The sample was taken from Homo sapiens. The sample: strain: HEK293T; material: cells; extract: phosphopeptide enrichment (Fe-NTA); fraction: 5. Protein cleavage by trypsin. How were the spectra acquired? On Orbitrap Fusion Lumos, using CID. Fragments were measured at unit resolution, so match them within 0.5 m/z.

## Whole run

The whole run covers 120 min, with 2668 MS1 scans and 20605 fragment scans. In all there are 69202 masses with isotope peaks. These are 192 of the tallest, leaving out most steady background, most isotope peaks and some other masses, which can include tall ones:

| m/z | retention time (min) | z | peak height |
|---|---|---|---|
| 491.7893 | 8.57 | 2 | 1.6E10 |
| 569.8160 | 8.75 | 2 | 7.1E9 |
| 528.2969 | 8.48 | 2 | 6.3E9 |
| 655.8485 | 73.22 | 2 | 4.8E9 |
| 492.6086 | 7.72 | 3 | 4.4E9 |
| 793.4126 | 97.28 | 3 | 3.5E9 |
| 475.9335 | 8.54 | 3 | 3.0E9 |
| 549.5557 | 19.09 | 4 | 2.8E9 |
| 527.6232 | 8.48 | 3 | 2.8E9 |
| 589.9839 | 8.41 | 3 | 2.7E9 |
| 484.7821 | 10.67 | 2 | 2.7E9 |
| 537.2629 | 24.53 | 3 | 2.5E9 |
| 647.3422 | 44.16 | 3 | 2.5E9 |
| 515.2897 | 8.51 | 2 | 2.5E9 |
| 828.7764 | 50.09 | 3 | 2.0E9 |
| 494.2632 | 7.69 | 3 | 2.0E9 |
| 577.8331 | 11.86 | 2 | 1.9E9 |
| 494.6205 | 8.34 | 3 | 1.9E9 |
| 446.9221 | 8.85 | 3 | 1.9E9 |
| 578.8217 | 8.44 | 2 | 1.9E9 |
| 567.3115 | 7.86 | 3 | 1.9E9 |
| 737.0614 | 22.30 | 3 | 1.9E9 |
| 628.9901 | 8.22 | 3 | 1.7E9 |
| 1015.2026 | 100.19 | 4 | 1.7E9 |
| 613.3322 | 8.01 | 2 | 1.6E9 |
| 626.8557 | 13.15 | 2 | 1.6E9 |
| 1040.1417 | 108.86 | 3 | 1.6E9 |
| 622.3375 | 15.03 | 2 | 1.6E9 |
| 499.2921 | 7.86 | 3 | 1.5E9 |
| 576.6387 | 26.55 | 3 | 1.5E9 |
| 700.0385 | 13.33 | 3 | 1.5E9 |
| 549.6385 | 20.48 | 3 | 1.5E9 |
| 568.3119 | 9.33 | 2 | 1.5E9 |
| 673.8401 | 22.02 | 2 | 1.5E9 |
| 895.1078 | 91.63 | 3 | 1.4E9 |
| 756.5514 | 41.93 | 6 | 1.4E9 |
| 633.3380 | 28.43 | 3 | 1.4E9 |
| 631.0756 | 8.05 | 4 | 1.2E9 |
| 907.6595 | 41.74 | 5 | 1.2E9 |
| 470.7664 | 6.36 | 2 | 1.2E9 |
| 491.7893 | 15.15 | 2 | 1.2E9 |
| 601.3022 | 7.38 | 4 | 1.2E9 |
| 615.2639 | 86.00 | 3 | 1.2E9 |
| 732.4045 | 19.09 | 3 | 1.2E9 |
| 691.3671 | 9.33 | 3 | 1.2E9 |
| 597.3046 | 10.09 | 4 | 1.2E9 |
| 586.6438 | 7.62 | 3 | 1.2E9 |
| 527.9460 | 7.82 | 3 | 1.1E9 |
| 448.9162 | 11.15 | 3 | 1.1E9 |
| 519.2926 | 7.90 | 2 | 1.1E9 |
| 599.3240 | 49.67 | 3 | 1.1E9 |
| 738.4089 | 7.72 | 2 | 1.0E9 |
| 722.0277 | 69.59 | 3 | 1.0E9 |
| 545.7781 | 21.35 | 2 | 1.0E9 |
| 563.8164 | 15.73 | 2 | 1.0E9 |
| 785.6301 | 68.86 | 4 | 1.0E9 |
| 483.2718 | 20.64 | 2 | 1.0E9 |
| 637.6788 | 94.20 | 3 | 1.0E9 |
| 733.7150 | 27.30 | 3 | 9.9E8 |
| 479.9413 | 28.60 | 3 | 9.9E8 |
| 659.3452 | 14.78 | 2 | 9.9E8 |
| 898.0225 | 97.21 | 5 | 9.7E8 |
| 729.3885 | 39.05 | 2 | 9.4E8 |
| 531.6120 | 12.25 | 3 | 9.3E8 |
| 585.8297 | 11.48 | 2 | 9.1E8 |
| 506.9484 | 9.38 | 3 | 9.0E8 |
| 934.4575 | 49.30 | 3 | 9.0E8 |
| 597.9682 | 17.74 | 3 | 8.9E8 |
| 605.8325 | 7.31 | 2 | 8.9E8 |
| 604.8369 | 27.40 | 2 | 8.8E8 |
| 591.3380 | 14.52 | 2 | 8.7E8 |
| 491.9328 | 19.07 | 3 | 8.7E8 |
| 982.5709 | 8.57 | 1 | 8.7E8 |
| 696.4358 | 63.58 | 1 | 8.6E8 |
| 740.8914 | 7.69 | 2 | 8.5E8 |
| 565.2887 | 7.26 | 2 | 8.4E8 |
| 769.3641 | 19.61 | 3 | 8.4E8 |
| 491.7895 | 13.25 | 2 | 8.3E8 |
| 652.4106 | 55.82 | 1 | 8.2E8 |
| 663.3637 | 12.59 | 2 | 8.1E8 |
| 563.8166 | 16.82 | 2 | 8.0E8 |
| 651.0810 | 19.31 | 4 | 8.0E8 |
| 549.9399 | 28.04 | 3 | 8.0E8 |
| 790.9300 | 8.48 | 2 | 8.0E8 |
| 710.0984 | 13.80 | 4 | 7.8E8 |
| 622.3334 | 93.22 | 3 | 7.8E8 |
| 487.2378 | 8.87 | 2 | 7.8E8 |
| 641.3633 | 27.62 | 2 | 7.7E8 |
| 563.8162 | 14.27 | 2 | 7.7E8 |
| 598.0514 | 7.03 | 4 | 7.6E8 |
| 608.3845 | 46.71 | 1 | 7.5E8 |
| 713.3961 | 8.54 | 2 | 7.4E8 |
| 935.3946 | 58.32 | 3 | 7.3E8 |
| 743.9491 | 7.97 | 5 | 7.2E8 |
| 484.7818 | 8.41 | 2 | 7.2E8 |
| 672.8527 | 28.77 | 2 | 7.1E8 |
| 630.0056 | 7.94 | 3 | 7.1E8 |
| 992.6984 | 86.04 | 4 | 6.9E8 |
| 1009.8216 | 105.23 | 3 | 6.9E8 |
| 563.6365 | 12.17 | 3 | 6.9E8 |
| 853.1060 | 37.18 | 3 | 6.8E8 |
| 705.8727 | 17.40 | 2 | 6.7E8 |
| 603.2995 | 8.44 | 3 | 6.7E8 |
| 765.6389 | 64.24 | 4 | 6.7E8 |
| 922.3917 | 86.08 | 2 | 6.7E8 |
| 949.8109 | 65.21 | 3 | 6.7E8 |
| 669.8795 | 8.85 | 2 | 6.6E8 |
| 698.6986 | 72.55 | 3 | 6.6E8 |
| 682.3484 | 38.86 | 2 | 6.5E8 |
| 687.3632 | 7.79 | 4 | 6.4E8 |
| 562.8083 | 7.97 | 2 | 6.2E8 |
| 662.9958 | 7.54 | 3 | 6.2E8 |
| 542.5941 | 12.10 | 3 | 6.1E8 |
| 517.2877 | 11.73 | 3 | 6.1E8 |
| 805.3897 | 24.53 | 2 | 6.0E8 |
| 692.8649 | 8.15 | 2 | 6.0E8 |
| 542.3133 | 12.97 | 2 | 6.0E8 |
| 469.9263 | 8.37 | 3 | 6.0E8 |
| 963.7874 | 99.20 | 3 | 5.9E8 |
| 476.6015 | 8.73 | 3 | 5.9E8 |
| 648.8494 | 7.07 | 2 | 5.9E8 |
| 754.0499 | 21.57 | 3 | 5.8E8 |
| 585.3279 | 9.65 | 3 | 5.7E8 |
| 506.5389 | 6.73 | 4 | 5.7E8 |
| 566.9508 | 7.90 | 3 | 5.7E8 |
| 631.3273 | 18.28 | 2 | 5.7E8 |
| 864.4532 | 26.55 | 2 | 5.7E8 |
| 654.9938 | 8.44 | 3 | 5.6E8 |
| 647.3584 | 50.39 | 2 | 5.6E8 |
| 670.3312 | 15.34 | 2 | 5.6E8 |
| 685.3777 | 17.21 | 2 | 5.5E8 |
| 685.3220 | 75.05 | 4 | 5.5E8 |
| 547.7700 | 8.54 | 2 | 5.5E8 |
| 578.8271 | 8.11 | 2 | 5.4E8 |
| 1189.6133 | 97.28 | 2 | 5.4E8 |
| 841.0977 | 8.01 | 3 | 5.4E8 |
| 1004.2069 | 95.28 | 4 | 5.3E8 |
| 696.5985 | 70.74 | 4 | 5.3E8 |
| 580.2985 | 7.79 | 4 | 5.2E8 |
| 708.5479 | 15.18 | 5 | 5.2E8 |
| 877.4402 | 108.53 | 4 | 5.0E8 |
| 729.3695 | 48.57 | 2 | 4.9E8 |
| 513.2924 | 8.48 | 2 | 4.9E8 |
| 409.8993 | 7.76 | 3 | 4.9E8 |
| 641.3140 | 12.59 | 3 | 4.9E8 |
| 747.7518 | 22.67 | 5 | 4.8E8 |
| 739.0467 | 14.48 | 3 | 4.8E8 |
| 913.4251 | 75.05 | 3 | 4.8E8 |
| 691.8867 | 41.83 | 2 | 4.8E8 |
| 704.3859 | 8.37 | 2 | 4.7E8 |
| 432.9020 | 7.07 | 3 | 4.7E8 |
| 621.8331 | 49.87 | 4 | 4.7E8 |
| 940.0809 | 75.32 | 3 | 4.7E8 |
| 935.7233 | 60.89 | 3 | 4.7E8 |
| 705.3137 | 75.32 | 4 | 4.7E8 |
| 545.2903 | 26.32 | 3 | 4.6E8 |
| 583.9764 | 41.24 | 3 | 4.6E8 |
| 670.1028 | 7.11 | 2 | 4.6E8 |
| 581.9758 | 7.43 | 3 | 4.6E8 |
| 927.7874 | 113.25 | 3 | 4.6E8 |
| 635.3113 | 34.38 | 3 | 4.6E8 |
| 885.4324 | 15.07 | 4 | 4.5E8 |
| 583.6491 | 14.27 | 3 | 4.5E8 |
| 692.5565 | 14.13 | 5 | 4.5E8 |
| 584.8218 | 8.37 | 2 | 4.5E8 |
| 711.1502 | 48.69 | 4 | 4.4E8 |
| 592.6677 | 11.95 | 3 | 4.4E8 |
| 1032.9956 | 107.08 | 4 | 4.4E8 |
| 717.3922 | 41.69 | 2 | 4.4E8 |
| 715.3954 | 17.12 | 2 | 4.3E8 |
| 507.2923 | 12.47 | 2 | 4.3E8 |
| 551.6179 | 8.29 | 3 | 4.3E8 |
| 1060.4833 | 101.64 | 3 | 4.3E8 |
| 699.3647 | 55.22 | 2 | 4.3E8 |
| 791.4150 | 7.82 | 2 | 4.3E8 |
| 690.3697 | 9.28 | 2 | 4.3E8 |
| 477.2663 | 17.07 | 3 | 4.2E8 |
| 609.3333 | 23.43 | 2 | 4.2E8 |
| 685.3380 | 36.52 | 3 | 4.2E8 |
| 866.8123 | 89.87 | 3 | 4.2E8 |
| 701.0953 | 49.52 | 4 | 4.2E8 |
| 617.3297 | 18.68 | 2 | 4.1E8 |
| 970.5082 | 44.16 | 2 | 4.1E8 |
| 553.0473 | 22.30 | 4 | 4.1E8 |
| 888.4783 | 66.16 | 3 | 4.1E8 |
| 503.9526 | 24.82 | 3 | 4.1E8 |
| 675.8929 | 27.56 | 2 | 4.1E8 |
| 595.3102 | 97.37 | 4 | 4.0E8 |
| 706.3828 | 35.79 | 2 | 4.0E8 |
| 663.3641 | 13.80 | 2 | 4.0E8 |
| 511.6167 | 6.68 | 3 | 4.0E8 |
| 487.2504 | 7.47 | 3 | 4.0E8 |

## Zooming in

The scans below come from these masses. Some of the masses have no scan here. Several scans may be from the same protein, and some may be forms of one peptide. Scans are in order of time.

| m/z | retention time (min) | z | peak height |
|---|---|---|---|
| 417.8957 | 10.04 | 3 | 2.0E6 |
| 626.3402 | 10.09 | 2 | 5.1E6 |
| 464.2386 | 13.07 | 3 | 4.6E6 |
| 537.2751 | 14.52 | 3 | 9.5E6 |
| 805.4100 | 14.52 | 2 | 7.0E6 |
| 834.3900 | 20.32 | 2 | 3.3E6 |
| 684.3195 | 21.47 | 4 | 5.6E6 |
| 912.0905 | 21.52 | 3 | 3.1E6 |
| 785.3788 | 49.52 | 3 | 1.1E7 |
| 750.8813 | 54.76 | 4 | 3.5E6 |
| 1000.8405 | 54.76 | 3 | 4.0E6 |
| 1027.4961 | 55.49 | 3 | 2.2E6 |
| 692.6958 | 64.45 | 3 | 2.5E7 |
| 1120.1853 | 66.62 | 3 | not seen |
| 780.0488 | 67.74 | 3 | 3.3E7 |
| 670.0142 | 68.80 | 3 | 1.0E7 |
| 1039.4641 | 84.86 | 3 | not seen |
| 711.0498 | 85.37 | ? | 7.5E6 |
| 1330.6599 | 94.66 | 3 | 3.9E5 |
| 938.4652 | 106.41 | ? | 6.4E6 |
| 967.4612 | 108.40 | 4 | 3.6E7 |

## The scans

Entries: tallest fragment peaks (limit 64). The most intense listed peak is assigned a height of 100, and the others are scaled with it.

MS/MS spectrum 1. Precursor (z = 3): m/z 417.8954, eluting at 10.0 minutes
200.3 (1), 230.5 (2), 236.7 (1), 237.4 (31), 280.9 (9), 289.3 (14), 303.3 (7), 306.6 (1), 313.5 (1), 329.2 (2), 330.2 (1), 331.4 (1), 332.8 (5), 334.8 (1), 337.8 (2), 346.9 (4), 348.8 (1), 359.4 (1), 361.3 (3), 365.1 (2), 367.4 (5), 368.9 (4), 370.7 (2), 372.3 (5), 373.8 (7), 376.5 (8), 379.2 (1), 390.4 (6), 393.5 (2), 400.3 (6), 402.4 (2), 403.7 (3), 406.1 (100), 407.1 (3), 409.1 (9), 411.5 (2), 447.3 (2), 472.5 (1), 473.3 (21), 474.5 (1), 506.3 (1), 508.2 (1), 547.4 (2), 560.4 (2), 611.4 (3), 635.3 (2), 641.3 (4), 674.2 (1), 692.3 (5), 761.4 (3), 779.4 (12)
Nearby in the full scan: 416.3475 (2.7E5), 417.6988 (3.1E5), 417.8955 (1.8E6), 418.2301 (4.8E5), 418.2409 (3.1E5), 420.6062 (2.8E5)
Peptide candidates: {"[+229.1629]-T[+79.9663]PPSSPK[+229.1629]": "90%"}
Annotated peaks: 376.5 y1, 473.3 y2, 237.4 y2^2, 560.4 y3, 280.9 y3^2, 692.3 b4, 346.9 b4^2, 779.4 b5, 761.4 b5-H2O, 474.5 y2 13C

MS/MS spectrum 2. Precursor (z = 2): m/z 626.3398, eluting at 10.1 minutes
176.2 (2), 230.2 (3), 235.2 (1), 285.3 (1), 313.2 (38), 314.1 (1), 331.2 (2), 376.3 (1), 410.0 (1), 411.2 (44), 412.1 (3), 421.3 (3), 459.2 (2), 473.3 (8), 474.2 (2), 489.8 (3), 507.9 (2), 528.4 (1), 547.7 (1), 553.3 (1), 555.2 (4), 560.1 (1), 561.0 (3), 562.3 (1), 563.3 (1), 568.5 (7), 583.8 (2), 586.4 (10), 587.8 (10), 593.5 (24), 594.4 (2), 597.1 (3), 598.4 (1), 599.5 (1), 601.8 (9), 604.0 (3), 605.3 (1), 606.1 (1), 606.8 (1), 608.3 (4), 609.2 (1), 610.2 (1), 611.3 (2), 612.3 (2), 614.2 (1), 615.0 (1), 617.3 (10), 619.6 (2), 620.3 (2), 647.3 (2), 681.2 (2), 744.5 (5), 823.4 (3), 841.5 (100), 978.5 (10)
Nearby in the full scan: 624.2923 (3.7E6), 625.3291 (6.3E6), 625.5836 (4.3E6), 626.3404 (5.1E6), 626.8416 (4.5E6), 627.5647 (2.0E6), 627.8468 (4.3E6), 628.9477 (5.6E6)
Peptide candidates: {"[+229.1629]-T[+79.9663]PPSSPK[+229.1629]": "99%"}
Annotated peaks: 473.3 y2, 744.5 y5, 841.5 y6, 421.3 y6^2, 411.2 b1, 823.4 y6-H2O, 681.2 b5-H3PO4, 617.3 precursor-H2O^2, 412.1 b1 13C, 474.2 y2 13C

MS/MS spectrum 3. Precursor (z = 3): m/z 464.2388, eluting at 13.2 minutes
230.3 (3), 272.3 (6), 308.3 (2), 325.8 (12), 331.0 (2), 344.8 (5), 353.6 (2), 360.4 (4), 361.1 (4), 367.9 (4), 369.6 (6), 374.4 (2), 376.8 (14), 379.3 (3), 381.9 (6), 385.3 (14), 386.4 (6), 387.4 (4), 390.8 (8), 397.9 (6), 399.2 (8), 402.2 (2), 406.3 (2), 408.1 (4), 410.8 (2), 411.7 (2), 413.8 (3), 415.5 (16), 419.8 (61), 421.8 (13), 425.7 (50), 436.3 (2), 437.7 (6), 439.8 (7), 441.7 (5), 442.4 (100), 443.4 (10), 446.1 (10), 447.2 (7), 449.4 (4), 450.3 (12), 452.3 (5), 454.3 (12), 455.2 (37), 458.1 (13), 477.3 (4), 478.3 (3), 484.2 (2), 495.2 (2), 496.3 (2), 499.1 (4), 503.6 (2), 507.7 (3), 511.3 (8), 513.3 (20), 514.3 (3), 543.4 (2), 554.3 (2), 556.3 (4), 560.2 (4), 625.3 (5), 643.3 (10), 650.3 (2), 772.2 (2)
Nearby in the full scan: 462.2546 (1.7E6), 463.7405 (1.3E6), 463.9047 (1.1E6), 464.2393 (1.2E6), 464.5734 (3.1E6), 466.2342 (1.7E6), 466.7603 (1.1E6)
Peptide candidates: {"[+229.1629]-SS[+79.9663]LGSHQLPR": "50%", "[+229.1629]-S[+79.9663]SLGSHQLPR": "45%"}
Same sequence; the site is what is uncertain.
Annotated peaks, assuming the first: 272.3 y2, 385.3 y3, 513.3 y4, 650.3 y5, 325.8 y5^2, 397.9 y7^2, 454.3 y8^2, 484.2 b2, 556.3 b4-H3PO4, 643.3 b5-H3PO4, 390.8 b6-H3PO4^2, 455.2 b7-H3PO4^2, 511.3 b8-H3PO4^2, 514.3 y4 13C

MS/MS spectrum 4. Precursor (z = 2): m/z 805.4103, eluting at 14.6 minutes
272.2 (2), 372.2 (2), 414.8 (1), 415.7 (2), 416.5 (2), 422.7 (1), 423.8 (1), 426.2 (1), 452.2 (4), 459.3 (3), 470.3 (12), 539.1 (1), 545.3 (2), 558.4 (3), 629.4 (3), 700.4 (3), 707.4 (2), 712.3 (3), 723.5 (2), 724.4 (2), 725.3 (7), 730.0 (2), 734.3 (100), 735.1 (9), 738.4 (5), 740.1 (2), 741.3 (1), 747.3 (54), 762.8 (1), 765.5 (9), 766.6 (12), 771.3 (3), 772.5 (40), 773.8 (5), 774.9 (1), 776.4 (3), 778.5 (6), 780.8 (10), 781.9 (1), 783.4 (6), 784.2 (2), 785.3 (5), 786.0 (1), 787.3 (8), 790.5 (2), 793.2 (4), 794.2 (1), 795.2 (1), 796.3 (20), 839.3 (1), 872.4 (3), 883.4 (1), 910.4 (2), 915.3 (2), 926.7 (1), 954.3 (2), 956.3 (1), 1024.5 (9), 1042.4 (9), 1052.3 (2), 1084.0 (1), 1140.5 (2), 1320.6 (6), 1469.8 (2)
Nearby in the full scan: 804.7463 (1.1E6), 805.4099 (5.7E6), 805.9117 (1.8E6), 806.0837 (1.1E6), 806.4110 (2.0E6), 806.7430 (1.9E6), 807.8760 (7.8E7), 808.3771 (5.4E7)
Peptide candidates: {"[+229.1629]-AASVAAATTS[+79.9663]PTPR": "95%"}
Annotated peaks: 470.3 y4, 738.4 y6, 459.3 b3, 558.4 b4, 629.4 b5, 700.4 b6, 771.3 b7, 872.4 b8, 452.2 y4-H2O, 883.4 y9-H3PO4, 1042.4 b10-H3PO4, 1320.6 b12-H2O, 796.3 precursor-H2O^2

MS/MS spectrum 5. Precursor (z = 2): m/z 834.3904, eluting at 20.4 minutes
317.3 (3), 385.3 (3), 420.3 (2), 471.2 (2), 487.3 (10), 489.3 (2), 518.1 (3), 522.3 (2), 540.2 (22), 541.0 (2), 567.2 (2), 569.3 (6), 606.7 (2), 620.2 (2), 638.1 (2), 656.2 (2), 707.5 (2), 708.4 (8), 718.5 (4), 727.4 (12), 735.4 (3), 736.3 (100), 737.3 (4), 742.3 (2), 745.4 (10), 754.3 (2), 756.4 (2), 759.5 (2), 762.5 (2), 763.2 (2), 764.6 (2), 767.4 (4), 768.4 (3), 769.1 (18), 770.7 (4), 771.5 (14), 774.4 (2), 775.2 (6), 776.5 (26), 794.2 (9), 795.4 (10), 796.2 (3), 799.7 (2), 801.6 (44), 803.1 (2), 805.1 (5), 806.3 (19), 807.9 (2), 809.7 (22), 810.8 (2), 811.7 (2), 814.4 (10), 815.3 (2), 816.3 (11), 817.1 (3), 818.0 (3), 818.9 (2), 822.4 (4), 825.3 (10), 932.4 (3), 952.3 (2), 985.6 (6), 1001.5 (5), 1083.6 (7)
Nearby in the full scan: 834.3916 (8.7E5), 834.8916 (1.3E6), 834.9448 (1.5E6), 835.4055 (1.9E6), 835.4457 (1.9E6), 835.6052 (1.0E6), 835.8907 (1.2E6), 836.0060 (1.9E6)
Peptide candidates: {"[+229.1629]-SST[+79.9663]PLHS[+79.9663]PSPIR": "70%", "[+229.1629]-SS[+79.9663]TPLHS[+79.9663]PSPIR": "15%", "[+229.1629]-S[+79.9663]STPLHS[+79.9663]PSPIR": "10%"}
Same sequence; the site is what is uncertain.
Annotated peaks, assuming the first: 385.3 y3, 569.3 y5, 736.3 y6, 1083.6 y9, 317.3 b1, 795.4 b5, 932.4 b6, 718.5 y6-H2O, 985.6 y9-H3PO4, 487.3 b3-H3PO4, 1001.5 b7-H3PO4, 767.4 a5, 825.3 precursor-H2O^2, 737.3 y6 13C

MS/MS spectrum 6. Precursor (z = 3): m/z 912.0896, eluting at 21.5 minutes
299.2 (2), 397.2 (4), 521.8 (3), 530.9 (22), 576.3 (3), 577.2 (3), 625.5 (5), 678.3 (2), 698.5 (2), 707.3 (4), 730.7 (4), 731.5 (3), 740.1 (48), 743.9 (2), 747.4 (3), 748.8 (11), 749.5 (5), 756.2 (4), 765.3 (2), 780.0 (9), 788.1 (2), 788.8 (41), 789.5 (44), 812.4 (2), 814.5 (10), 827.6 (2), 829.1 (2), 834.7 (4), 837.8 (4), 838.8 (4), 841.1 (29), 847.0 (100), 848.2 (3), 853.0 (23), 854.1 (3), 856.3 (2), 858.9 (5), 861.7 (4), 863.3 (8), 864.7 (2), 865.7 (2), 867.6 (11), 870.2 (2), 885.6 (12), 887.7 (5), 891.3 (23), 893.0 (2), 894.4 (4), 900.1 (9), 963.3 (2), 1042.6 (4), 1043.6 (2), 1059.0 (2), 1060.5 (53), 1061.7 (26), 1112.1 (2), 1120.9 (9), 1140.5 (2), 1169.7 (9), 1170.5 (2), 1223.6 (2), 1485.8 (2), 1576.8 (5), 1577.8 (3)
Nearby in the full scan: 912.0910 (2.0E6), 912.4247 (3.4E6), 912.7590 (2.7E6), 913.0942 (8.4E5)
Peptide candidates: {"[+229.1629]-S[+79.9663]PSHSSSNRPFT[+79.9663]PPTSTGGSK[+229.1629]": "90%"}
Annotated peaks: 678.3 y5, 765.3 y6, 1060.5 y9, 530.9 y9^2, 1485.8 y12, 1169.7 y20^2, 780.0 y20^3, 397.2 b1, 1042.6 y9-H2O, 707.3 b5-H3PO4, 576.3 b9-H3PO4^2, 698.5 b11-H3PO4^2, 1576.8 b12-H3PO4, 788.8 b12-H3PO4^2, 1059.0 b18-H3PO4^2, 1120.9 y19^2 or y20-H3PO4^2, 1061.7 y9 13C, 1577.8 b12-H3PO4 13C

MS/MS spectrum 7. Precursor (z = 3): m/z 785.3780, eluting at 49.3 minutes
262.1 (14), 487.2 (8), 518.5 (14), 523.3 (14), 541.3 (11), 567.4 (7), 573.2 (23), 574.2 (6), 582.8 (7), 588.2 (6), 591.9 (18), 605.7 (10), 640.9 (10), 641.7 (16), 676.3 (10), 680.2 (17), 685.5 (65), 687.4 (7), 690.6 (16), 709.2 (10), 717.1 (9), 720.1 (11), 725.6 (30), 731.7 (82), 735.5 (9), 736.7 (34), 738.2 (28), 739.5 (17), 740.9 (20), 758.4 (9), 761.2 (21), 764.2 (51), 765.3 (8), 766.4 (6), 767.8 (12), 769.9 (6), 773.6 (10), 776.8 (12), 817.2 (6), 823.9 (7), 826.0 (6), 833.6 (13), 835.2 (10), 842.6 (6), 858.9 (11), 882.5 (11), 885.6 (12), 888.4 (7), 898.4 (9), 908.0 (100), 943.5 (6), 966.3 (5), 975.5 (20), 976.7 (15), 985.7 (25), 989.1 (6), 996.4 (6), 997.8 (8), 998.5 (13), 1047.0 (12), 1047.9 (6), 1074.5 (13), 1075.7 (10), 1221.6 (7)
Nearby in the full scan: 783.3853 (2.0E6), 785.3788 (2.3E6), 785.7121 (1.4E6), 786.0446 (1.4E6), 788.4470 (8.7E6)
Peptide candidates: {"[+229.1629]-STS[+79.9663]TPNVHM[+15.9949]VSTTLPVDSR": "40%", "[+229.1629]-STST[+79.9663]PNVHM[+15.9949]VSTTLPVDSR": "30%", "[+229.1629]-S[+79.9663]TSTPNVHM[+15.9949]VSTTLPVDSR": "15%", "[+229.1629]-ST[+79.9663]STPNVHM[+15.9949]VSTTLPVDSR": "15%"}
Same sequence; the site is what is uncertain.
Annotated peaks, assuming the first: 262.1 y2, 573.2 y5, 888.4 y8, 975.5 y9, 1074.5 y10, 1221.6 y11, 885.6 y16^2, 996.4 b7, 640.9 b9^2, 690.6 b10^2, 1047.0 b17^2, 487.2 b3-H3PO4, 588.2 b4-H3PO4, 898.4 b7-H3PO4, 518.5 b8-H3PO4^2, 591.9 b9-H3PO4^2, 641.7 b10-H3PO4^2, 735.5 b12-H3PO4^2, 842.6 b14-H3PO4^2, 882.5 b14-H2O^2, 997.8 b17-H3PO4^2, 680.2 y12^2 or y18^3, 835.2 y15^2 or b13^2, 574.2 y5 13C, 1075.7 y10 13C

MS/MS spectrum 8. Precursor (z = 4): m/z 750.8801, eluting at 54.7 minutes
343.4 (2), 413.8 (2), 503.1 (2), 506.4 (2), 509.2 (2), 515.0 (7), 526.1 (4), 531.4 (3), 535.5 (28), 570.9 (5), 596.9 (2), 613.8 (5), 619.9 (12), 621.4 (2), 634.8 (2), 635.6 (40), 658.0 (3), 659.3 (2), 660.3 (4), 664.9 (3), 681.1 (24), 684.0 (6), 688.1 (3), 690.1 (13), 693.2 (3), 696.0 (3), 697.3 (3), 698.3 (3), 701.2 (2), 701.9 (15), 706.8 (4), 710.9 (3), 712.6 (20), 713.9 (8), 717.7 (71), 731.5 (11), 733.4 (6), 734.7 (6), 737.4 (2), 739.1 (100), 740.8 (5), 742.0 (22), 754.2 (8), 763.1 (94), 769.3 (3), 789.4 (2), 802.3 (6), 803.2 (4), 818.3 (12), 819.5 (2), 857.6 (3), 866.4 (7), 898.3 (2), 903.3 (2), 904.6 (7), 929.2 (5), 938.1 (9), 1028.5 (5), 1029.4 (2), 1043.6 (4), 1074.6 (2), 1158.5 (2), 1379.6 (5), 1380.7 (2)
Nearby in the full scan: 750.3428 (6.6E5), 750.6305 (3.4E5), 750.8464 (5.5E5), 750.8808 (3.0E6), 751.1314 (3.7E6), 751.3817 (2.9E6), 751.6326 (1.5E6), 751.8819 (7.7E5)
Peptide candidates: {"[+229.1629]-K[+229.1629]APAGQEEPGTPPSS[+79.9663]PLSAEQLDR": "90%", "[+229.1629]-K[+229.1629]APAGQEEPGTPPS[+79.9663]SPLSAEQLDR": "10%"}
Same sequence; the site is what is uncertain.
Annotated peaks, assuming the first: 531.4 y4, 660.3 y5, 731.5 y6, 1028.5 y9, 515.0 y9^2, 1379.6 y12, 739.1 y13^2, 789.4 y14^2, 570.9 b7^2, 635.6 b8^2, 684.0 b9^2, 712.6 b10^2, 763.1 b11^2, 754.2 b11-H2O^2, 938.1 b15-H3PO4^2, 690.1 y13-H3PO4^2 or y12^2, 818.3 y7 or y15^2, 1029.4 y9 13C, 1380.7 y12 13C

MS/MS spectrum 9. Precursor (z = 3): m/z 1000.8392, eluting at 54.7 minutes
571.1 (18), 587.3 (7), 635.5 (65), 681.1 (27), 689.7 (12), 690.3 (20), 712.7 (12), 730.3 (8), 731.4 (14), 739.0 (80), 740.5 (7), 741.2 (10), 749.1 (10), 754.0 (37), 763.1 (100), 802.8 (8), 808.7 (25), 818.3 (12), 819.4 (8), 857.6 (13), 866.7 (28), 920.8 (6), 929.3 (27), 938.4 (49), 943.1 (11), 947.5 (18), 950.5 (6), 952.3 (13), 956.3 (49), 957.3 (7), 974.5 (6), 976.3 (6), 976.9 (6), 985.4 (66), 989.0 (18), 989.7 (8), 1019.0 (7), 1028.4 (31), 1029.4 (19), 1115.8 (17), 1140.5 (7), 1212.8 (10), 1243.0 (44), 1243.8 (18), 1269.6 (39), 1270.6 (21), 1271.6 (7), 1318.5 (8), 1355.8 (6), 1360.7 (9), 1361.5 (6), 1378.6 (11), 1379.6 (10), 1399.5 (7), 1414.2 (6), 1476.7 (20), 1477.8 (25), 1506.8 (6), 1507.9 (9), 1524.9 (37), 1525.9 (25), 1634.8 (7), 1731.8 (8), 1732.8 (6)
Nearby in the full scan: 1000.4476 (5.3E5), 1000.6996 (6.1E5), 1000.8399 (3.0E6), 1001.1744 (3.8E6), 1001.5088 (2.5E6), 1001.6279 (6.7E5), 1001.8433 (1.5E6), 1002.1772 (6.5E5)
Same neutral mass as scan 8, in a different charge state and at about the same time. The peaks in common include that scan's b7^2, b8^2, b10^2, b11^2, y6, y9 and y13^2.
Peptide candidates: {"[+229.1629]-K[+229.1629]APAGQEEPGTPPSS[+79.9663]PLSAEQLDR": "60%", "[+229.1629]-K[+229.1629]APAGQEEPGTPPS[+79.9663]SPLSAEQLDR": "35%"}
Same sequence; the site is what is uncertain.
Annotated peaks, assuming the first: 731.4 y6, 818.3 y7, 1028.4 y9, 690.3 y12^2, 1476.7 y13, 739.0 y13^2, 1634.8 y15, 1731.8 y16, 866.7 y16^2, 587.3 b1, 1140.5 b7, 571.1 b7^2, 1269.6 b8, 635.5 b8^2, 712.7 b10^2, 1524.9 b11, 763.1 b11^2, 1414.2 b23^2, 1378.6 y13-H3PO4, 740.5 y14-H3PO4^2, 857.6 y16-H2O^2, 1506.8 b11-H2O, 1507.9 b11-NH3, 938.4 b15-H3PO4^2, 819.4 y7 13C, 1029.4 y9 13C, 1270.6 b8 13C, 1525.9 b11 13C, 1732.8 y16 13C

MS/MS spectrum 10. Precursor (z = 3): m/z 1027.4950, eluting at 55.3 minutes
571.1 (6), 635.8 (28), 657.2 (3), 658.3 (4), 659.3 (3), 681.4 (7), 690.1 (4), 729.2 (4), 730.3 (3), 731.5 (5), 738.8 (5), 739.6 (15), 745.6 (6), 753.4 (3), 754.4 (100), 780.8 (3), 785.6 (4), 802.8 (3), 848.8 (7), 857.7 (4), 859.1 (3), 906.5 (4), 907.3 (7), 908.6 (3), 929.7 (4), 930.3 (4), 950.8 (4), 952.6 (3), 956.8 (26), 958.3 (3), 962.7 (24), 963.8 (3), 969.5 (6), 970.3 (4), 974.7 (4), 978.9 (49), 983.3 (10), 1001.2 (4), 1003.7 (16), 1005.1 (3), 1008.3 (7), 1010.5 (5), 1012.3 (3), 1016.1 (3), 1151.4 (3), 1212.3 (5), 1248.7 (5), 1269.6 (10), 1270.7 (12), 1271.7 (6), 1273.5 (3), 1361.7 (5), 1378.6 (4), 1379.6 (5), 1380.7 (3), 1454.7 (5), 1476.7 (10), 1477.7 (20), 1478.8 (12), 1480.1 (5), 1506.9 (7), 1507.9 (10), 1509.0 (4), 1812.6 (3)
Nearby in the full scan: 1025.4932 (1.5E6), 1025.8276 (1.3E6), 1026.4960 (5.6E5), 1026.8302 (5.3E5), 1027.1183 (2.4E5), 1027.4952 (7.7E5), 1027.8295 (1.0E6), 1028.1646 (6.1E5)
Peptide candidates: {"[+229.1629]-K[+229.1629]APAGQEEPGT[+79.9663]PPSS[+79.9663]PLSAEQLDR": "45%", "[+229.1629]-K[+229.1629]APAGQEEPGT[+79.9663]PPSSPLS[+79.9663]AEQLDR": "30%", "[+229.1629]-K[+229.1629]APAGQEEPGT[+79.9663]PPS[+79.9663]SPLSAEQLDR": "15%"}
Same sequence; the site is what is uncertain.
Annotated peaks, assuming the first: 731.5 y6, 1379.6 y12, 1476.7 y13, 906.5 y16^2, 1212.3 y22^2, 658.3 b2, 1269.6 b8, 635.8 b8^2, 1010.5 y9-H2O, 962.7 y17-NH3^2, 1506.9 b11-H3PO4, 754.4 b11-H3PO4^2, 1380.7 y12 13C

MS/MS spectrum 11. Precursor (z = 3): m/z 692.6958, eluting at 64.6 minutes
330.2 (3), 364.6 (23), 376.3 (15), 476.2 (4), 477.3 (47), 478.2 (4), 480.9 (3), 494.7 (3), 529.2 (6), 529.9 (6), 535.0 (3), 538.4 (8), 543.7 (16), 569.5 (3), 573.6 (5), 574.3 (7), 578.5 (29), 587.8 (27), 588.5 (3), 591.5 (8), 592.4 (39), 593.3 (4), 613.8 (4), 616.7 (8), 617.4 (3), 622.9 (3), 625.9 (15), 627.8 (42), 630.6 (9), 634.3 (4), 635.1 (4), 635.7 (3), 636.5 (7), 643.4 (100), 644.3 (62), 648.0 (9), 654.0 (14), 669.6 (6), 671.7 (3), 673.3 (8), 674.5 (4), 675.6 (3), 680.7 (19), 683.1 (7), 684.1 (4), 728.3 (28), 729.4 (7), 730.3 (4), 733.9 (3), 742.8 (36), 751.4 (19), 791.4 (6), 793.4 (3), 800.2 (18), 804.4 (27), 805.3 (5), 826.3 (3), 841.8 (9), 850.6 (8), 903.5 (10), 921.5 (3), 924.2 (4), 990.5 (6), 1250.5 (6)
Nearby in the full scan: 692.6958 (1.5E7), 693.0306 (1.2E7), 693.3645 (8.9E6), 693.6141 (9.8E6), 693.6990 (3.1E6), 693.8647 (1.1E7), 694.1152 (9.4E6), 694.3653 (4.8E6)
Peptide candidates: {"[+229.1629]-RESGS[+79.9663]PYSVLVDTK[+229.1629]": "85%", "[+229.1629]-RES[+79.9663]GSPYSVLVDTK[+229.1629]": "10%"}
Same sequence; the site is what is uncertain.
Annotated peaks, assuming the first: 376.3 y1, 477.3 y2, 592.4 y3, 804.4 y5, 903.5 y6, 990.5 y7, 625.9 y9^2, 826.3 b5, 543.7 b7^2, 742.8 b11^2, 800.2 b12^2, 728.3 b5-H3PO4, 364.6 b5-H3PO4^2, 494.7 b7-H3PO4^2, 538.4 b8-H3PO4^2, 578.5 b8-H2O^2, 627.8 b9-H2O^2, 751.4 b12-H3PO4^2, 478.2 y2 13C, 593.3 y3 13C, 729.4 b5-H3PO4 13C, 805.3 y5 13C

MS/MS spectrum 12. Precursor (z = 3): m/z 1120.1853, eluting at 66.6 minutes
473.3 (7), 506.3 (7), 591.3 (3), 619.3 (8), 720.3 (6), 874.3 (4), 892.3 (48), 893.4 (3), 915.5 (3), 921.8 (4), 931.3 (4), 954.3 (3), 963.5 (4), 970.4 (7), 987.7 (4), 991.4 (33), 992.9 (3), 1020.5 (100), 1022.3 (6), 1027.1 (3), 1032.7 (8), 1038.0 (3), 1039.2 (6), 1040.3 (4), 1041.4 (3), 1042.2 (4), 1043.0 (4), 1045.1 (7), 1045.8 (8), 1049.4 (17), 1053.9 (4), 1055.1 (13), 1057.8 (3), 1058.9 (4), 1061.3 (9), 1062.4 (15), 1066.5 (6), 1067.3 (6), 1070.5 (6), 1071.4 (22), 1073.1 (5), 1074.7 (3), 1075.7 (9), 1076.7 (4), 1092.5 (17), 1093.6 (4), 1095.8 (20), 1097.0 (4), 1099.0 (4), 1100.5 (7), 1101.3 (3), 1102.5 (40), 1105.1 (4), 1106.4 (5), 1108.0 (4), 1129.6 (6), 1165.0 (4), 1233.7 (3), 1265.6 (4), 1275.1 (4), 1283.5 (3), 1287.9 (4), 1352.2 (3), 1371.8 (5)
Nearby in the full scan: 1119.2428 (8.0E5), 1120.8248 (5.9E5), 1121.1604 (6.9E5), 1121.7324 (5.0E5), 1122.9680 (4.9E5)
Peptide candidates: {"[+229.1629]-SHSESASPSALSSS[+79.9663]PNNLS[+79.9663]PTGWSQPK[+229.1629]": "25%", "[+229.1629]-SHSESASPSALSS[+79.9663]SPNNLS[+79.9663]PTGWSQPK[+229.1629]": "15%", "[+229.1629]-SHSESASPSALS[+79.9663]SSPNNLS[+79.9663]PTGWSQPK[+229.1629]": "15%", "[+229.1629]-SHSESASPS[+79.9663]ALSSSPNNLS[+79.9663]PTGWSQPK[+229.1629]": "5%"}
Same sequence; the site is what is uncertain.
Annotated peaks, assuming the first: 473.3 y2, 1032.7 y7, 1129.6 y8, 915.5 b7, 1283.5 b11, 1265.6 b11-H2O, 1066.5 b19-H3PO4^2, 1071.4 a9

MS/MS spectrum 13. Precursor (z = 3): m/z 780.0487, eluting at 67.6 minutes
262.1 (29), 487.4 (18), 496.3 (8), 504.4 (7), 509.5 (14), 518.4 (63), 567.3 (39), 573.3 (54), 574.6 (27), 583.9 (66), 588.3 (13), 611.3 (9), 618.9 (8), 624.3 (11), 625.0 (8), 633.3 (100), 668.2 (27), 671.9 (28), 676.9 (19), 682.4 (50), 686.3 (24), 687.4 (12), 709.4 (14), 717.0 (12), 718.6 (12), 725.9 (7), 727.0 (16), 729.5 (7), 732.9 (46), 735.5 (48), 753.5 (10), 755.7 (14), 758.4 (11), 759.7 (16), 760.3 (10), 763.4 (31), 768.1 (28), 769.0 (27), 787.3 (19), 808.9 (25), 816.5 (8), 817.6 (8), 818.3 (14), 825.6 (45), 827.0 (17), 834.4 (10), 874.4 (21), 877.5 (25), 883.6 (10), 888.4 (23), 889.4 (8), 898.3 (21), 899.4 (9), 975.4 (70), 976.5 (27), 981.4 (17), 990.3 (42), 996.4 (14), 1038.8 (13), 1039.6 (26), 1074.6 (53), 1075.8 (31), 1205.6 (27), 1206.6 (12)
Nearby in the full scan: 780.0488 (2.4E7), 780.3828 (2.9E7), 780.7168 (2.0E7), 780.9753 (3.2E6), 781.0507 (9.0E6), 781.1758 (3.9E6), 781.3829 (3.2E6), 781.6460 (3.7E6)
Peptide candidates: {"[+229.1629]-S[+79.9663]TSTPNVHMVSTTLPVDSR": "30%", "[+229.1629]-STS[+79.9663]TPNVHMVSTTLPVDSR": "30%", "[+229.1629]-STST[+79.9663]PNVHMVSTTLPVDSR": "25%", "[+229.1629]-ST[+79.9663]STPNVHMVSTTLPVDSR": "15%"}
Same sequence; the site is what is uncertain.
Annotated peaks, assuming the first: 262.1 y2, 573.3 y5, 686.3 y6, 787.3 y7, 888.4 y8, 975.4 y9, 1074.6 y10, 1205.6 y11, 671.9 y12^2, 877.5 y16^2, 996.4 b7, 567.3 b8^2, 682.4 b10^2, 725.9 b11^2, 883.6 b14^2, 981.4 b16^2, 588.3 b4-H3PO4, 518.4 b8-H3PO4^2, 583.9 b9-H3PO4^2, 676.9 b11-H3PO4^2, 717.0 b11-H2O^2, 834.4 b14-H3PO4^2, 874.4 b14-H2O^2, 990.3 b17-H3PO4^2, 827.0 b13^2 or y15^2, 687.4 y6 13C, 889.4 y8 13C, 976.5 y9 13C, 1075.8 y10 13C, 1206.6 y11 13C

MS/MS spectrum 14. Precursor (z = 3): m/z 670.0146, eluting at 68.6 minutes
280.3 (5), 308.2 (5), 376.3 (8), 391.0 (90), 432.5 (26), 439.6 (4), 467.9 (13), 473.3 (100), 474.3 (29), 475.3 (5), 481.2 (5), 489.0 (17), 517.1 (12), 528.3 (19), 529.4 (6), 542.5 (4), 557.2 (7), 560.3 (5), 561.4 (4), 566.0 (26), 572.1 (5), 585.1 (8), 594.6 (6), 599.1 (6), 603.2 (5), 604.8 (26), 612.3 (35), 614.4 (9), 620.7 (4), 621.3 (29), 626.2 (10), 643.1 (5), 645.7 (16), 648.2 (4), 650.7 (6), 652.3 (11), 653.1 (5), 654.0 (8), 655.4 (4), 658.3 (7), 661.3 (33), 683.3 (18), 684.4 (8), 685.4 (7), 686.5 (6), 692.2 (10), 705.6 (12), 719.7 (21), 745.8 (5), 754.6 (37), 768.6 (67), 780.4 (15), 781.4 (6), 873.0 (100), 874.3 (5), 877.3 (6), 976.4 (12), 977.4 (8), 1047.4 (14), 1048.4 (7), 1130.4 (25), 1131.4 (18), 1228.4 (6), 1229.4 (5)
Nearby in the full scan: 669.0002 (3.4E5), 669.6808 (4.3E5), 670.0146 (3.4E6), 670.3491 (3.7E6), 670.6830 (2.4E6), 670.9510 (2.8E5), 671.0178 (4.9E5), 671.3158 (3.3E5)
Peptide candidates: {"[+229.1629]-SQT[+79.9663]PPGVAT[+79.9663]PPIPK[+229.1629]": "65%", "[+229.1629]-S[+79.9663]QTPPGVAT[+79.9663]PPIPK[+229.1629]": "35%"}
Same sequence; the site is what is uncertain.
Annotated peaks, assuming the first: 376.3 y1, 473.3 y2, 683.3 y4, 780.4 y5, 391.0 y5^2, 481.2 y6^2, 692.2 y11^2, 626.2 b3, 877.3 b6, 976.4 b7, 489.0 b7^2, 1047.4 b8, 1228.4 b9, 768.6 b12^2, 467.9 y7-H3PO4^2, 557.2 y8-H2O^2, 1130.4 b9-H3PO4, 614.4 b10-H3PO4^2, 719.7 b12-H3PO4^2, 517.1 y7^2 or y8-H3PO4^2, 566.0 b9-H3PO4^2 or y8^2, 474.3 y2 13C, 684.4 y4 13C, 781.4 y5 13C, 977.4 b7 13C, 1048.4 b8 13C, 1229.4 b9 13C

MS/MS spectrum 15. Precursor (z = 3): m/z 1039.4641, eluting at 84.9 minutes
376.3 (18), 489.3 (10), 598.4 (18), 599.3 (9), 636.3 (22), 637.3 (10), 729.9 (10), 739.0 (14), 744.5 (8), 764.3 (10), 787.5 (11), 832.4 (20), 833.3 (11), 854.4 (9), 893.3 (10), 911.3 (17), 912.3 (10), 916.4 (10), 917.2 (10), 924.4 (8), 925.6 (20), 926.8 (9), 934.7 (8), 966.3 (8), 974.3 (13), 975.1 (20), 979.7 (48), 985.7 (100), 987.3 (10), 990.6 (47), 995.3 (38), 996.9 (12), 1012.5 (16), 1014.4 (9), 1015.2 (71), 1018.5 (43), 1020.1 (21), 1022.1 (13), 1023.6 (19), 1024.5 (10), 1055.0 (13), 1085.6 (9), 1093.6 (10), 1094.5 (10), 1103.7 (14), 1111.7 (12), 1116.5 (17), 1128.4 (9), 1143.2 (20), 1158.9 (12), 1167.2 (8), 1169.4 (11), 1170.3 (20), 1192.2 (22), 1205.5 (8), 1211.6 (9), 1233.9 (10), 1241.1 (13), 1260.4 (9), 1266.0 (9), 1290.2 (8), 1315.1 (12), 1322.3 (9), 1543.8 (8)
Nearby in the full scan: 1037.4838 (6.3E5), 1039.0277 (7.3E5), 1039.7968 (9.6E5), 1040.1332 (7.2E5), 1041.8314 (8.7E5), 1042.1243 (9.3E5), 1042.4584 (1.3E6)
Peptide candidates: {"[+229.1629]-RPDYAPM[+15.9949]ES[+79.9663]SDEEDEEFQFIK[+229.1629]": "55%", "[+229.1629]-RPDYAPM[+15.9949]ESS[+79.9663]DEEDEEFQFIK[+229.1629]": "45%"}
Same sequence; the site is what is uncertain.
Annotated peaks, assuming the first: 376.3 y1, 489.3 y2, 636.3 y3, 764.3 y4, 1143.2 y16^2, 1260.4 y18^2, 598.4 b3, 832.4 b5, 1205.5 b8, 974.3 b14^2, 1103.7 b16^2, 1241.1 b18^2, 1023.6 y6-NH3, 739.0 b11-H3PO4^2, 925.6 b14-H3PO4^2, 1192.2 b18-H3PO4^2, 1322.3 b20-H3PO4^2, 911.3 y5 or b6-H2O, 1169.4 y7 or y17-H2O^2, 599.3 b3 13C, 637.3 y3 13C, 833.3 b5 13C, 1024.5 y6-NH3 13C

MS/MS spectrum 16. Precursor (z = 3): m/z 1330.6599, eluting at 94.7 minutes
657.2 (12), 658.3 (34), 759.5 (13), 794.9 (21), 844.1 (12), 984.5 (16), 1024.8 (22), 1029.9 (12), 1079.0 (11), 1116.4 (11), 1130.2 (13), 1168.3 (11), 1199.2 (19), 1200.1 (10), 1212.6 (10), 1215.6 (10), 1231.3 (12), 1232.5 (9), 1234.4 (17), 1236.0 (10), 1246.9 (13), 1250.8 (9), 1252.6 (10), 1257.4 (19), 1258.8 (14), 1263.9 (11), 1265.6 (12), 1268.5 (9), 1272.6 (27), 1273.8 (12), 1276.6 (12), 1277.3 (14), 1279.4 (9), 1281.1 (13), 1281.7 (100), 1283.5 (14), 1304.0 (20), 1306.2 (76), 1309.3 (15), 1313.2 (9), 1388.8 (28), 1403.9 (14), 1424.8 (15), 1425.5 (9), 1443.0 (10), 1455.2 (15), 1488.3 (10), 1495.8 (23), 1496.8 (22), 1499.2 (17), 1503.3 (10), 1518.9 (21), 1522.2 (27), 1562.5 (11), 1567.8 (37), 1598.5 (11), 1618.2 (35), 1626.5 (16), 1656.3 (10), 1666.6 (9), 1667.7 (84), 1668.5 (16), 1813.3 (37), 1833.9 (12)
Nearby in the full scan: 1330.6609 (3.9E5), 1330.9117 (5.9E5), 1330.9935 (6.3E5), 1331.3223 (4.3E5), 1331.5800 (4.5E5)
Peptide candidates: {"[+229.1629]-LTVDTPGAPETLAPVAAPEEDK[+229.1629]DSEAEVEVES[+79.9663]R": "60%", "[+229.1629]-LTVDTPGAPETLAPVAAPEEDK[+229.1629]DS[+79.9663]EAEVEVESR": "25%"}
Same sequence; the site is what is uncertain.
Annotated peaks, assuming the first: 844.1 y12^2, 1079.0 y16^2, 1283.5 y21^2, 1455.2 y24^2, 1567.8 y27^2, 1666.6 y29^2, 658.3 b4, 759.5 b5, 984.5 b8, 1424.8 b12, 1495.8 b13, 1833.9 b17, 1388.8 b23^2, 1116.4 y10-H3PO4, 1518.9 y27-H3PO4^2, 1618.2 y29-H3PO4^2, 1199.2 y20-H3PO4^2 or y19^2

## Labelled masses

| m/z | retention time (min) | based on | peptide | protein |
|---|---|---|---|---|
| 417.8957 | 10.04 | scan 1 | [+229.1629]-T[+79.9663]PPSSPK[+229.1629] | AAK1 (or a close relative) |
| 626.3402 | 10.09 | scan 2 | [+229.1629]-T[+79.9663]PPSSPK[+229.1629] | AAK1 (or a close relative) |
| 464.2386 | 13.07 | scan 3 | [+229.1629]-SS[+79.9663]LGSHQLPR (site uncertain) | BAG3 |
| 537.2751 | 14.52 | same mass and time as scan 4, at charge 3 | [+229.1629]-AASVAAATTS[+79.9663]PTPR | ZNF652 |
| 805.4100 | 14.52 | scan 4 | [+229.1629]-AASVAAATTS[+79.9663]PTPR | ZNF652 |
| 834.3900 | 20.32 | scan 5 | [+229.1629]-SST[+79.9663]PLHS[+79.9663]PSPIR (site uncertain) | BAG3 |
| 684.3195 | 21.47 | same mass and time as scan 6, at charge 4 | [+229.1629]-S[+79.9663]PSHSSSNRPFT[+79.9663]PPTSTGGSK[+229.1629] | MED1 |
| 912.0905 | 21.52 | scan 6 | [+229.1629]-S[+79.9663]PSHSSSNRPFT[+79.9663]PPTSTGGSK[+229.1629] | MED1 |
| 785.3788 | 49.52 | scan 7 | [+229.1629]-STS[+79.9663]TPNVHM[+15.9949]VSTTLPVDSR (site uncertain) | RAF1 |
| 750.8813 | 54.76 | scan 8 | [+229.1629]-K[+229.1629]APAGQEEPGTPPSS[+79.9663]PLSAEQLDR (site uncertain) | UNG |
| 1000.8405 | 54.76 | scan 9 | [+229.1629]-K[+229.1629]APAGQEEPGTPPSS[+79.9663]PLSAEQLDR (site uncertain) | UNG |
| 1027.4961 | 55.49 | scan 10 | [+229.1629]-K[+229.1629]APAGQEEPGT[+79.9663]PPSS[+79.9663]PLSAEQLDR (site uncertain) | UNG |
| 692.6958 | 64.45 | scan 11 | [+229.1629]-RESGS[+79.9663]PYSVLVDTK[+229.1629] (site uncertain) | ZNF652 |
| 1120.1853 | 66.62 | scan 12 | [+229.1629]-SHSESASPSALSSS[+79.9663]PNNLS[+79.9663]PTGWSQPK[+229.1629] (only a guess) | RAF1, if the peptide is right |
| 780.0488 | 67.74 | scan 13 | [+229.1629]-S[+79.9663]TSTPNVHMVSTTLPVDSR (site uncertain) | RAF1 |
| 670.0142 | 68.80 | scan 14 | [+229.1629]-SQT[+79.9663]PPGVAT[+79.9663]PPIPK[+229.1629] (site uncertain) | MED1 |
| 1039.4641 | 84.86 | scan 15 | [+229.1629]-RPDYAPM[+15.9949]ES[+79.9663]SDEEDEEFQFIK[+229.1629] (site uncertain) | MFAP1 |
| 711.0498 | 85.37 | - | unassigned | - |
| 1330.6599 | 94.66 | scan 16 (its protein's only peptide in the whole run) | [+229.1629]-LTVDTPGAPETLAPVAAPEEDK[+229.1629]DSEAEVEVES[+79.9663]R (site uncertain) | SKI (rests on one peptide) |
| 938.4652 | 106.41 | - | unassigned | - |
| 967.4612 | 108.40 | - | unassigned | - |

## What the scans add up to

- Scans 3 and 5: 2 peptides of BAG family molecular chaperone regulator 3 (BAG3, O95817). These scans cover residues 194-203 and 283-294 of its 575 residues.
- Scans 4 and 11: 2 peptides of Zinc finger protein 652 (ZNF652, Q9Y2D9). These scans cover residues 53-66 and 195-208 of its 606 residues.
- Scans 6 and 14: 2 peptides of Mediator of RNA polymerase II transcription subunit 1 (MED1, Q15648). These scans cover residues 1021-1041 and 1049-1062 of its 1581 residues.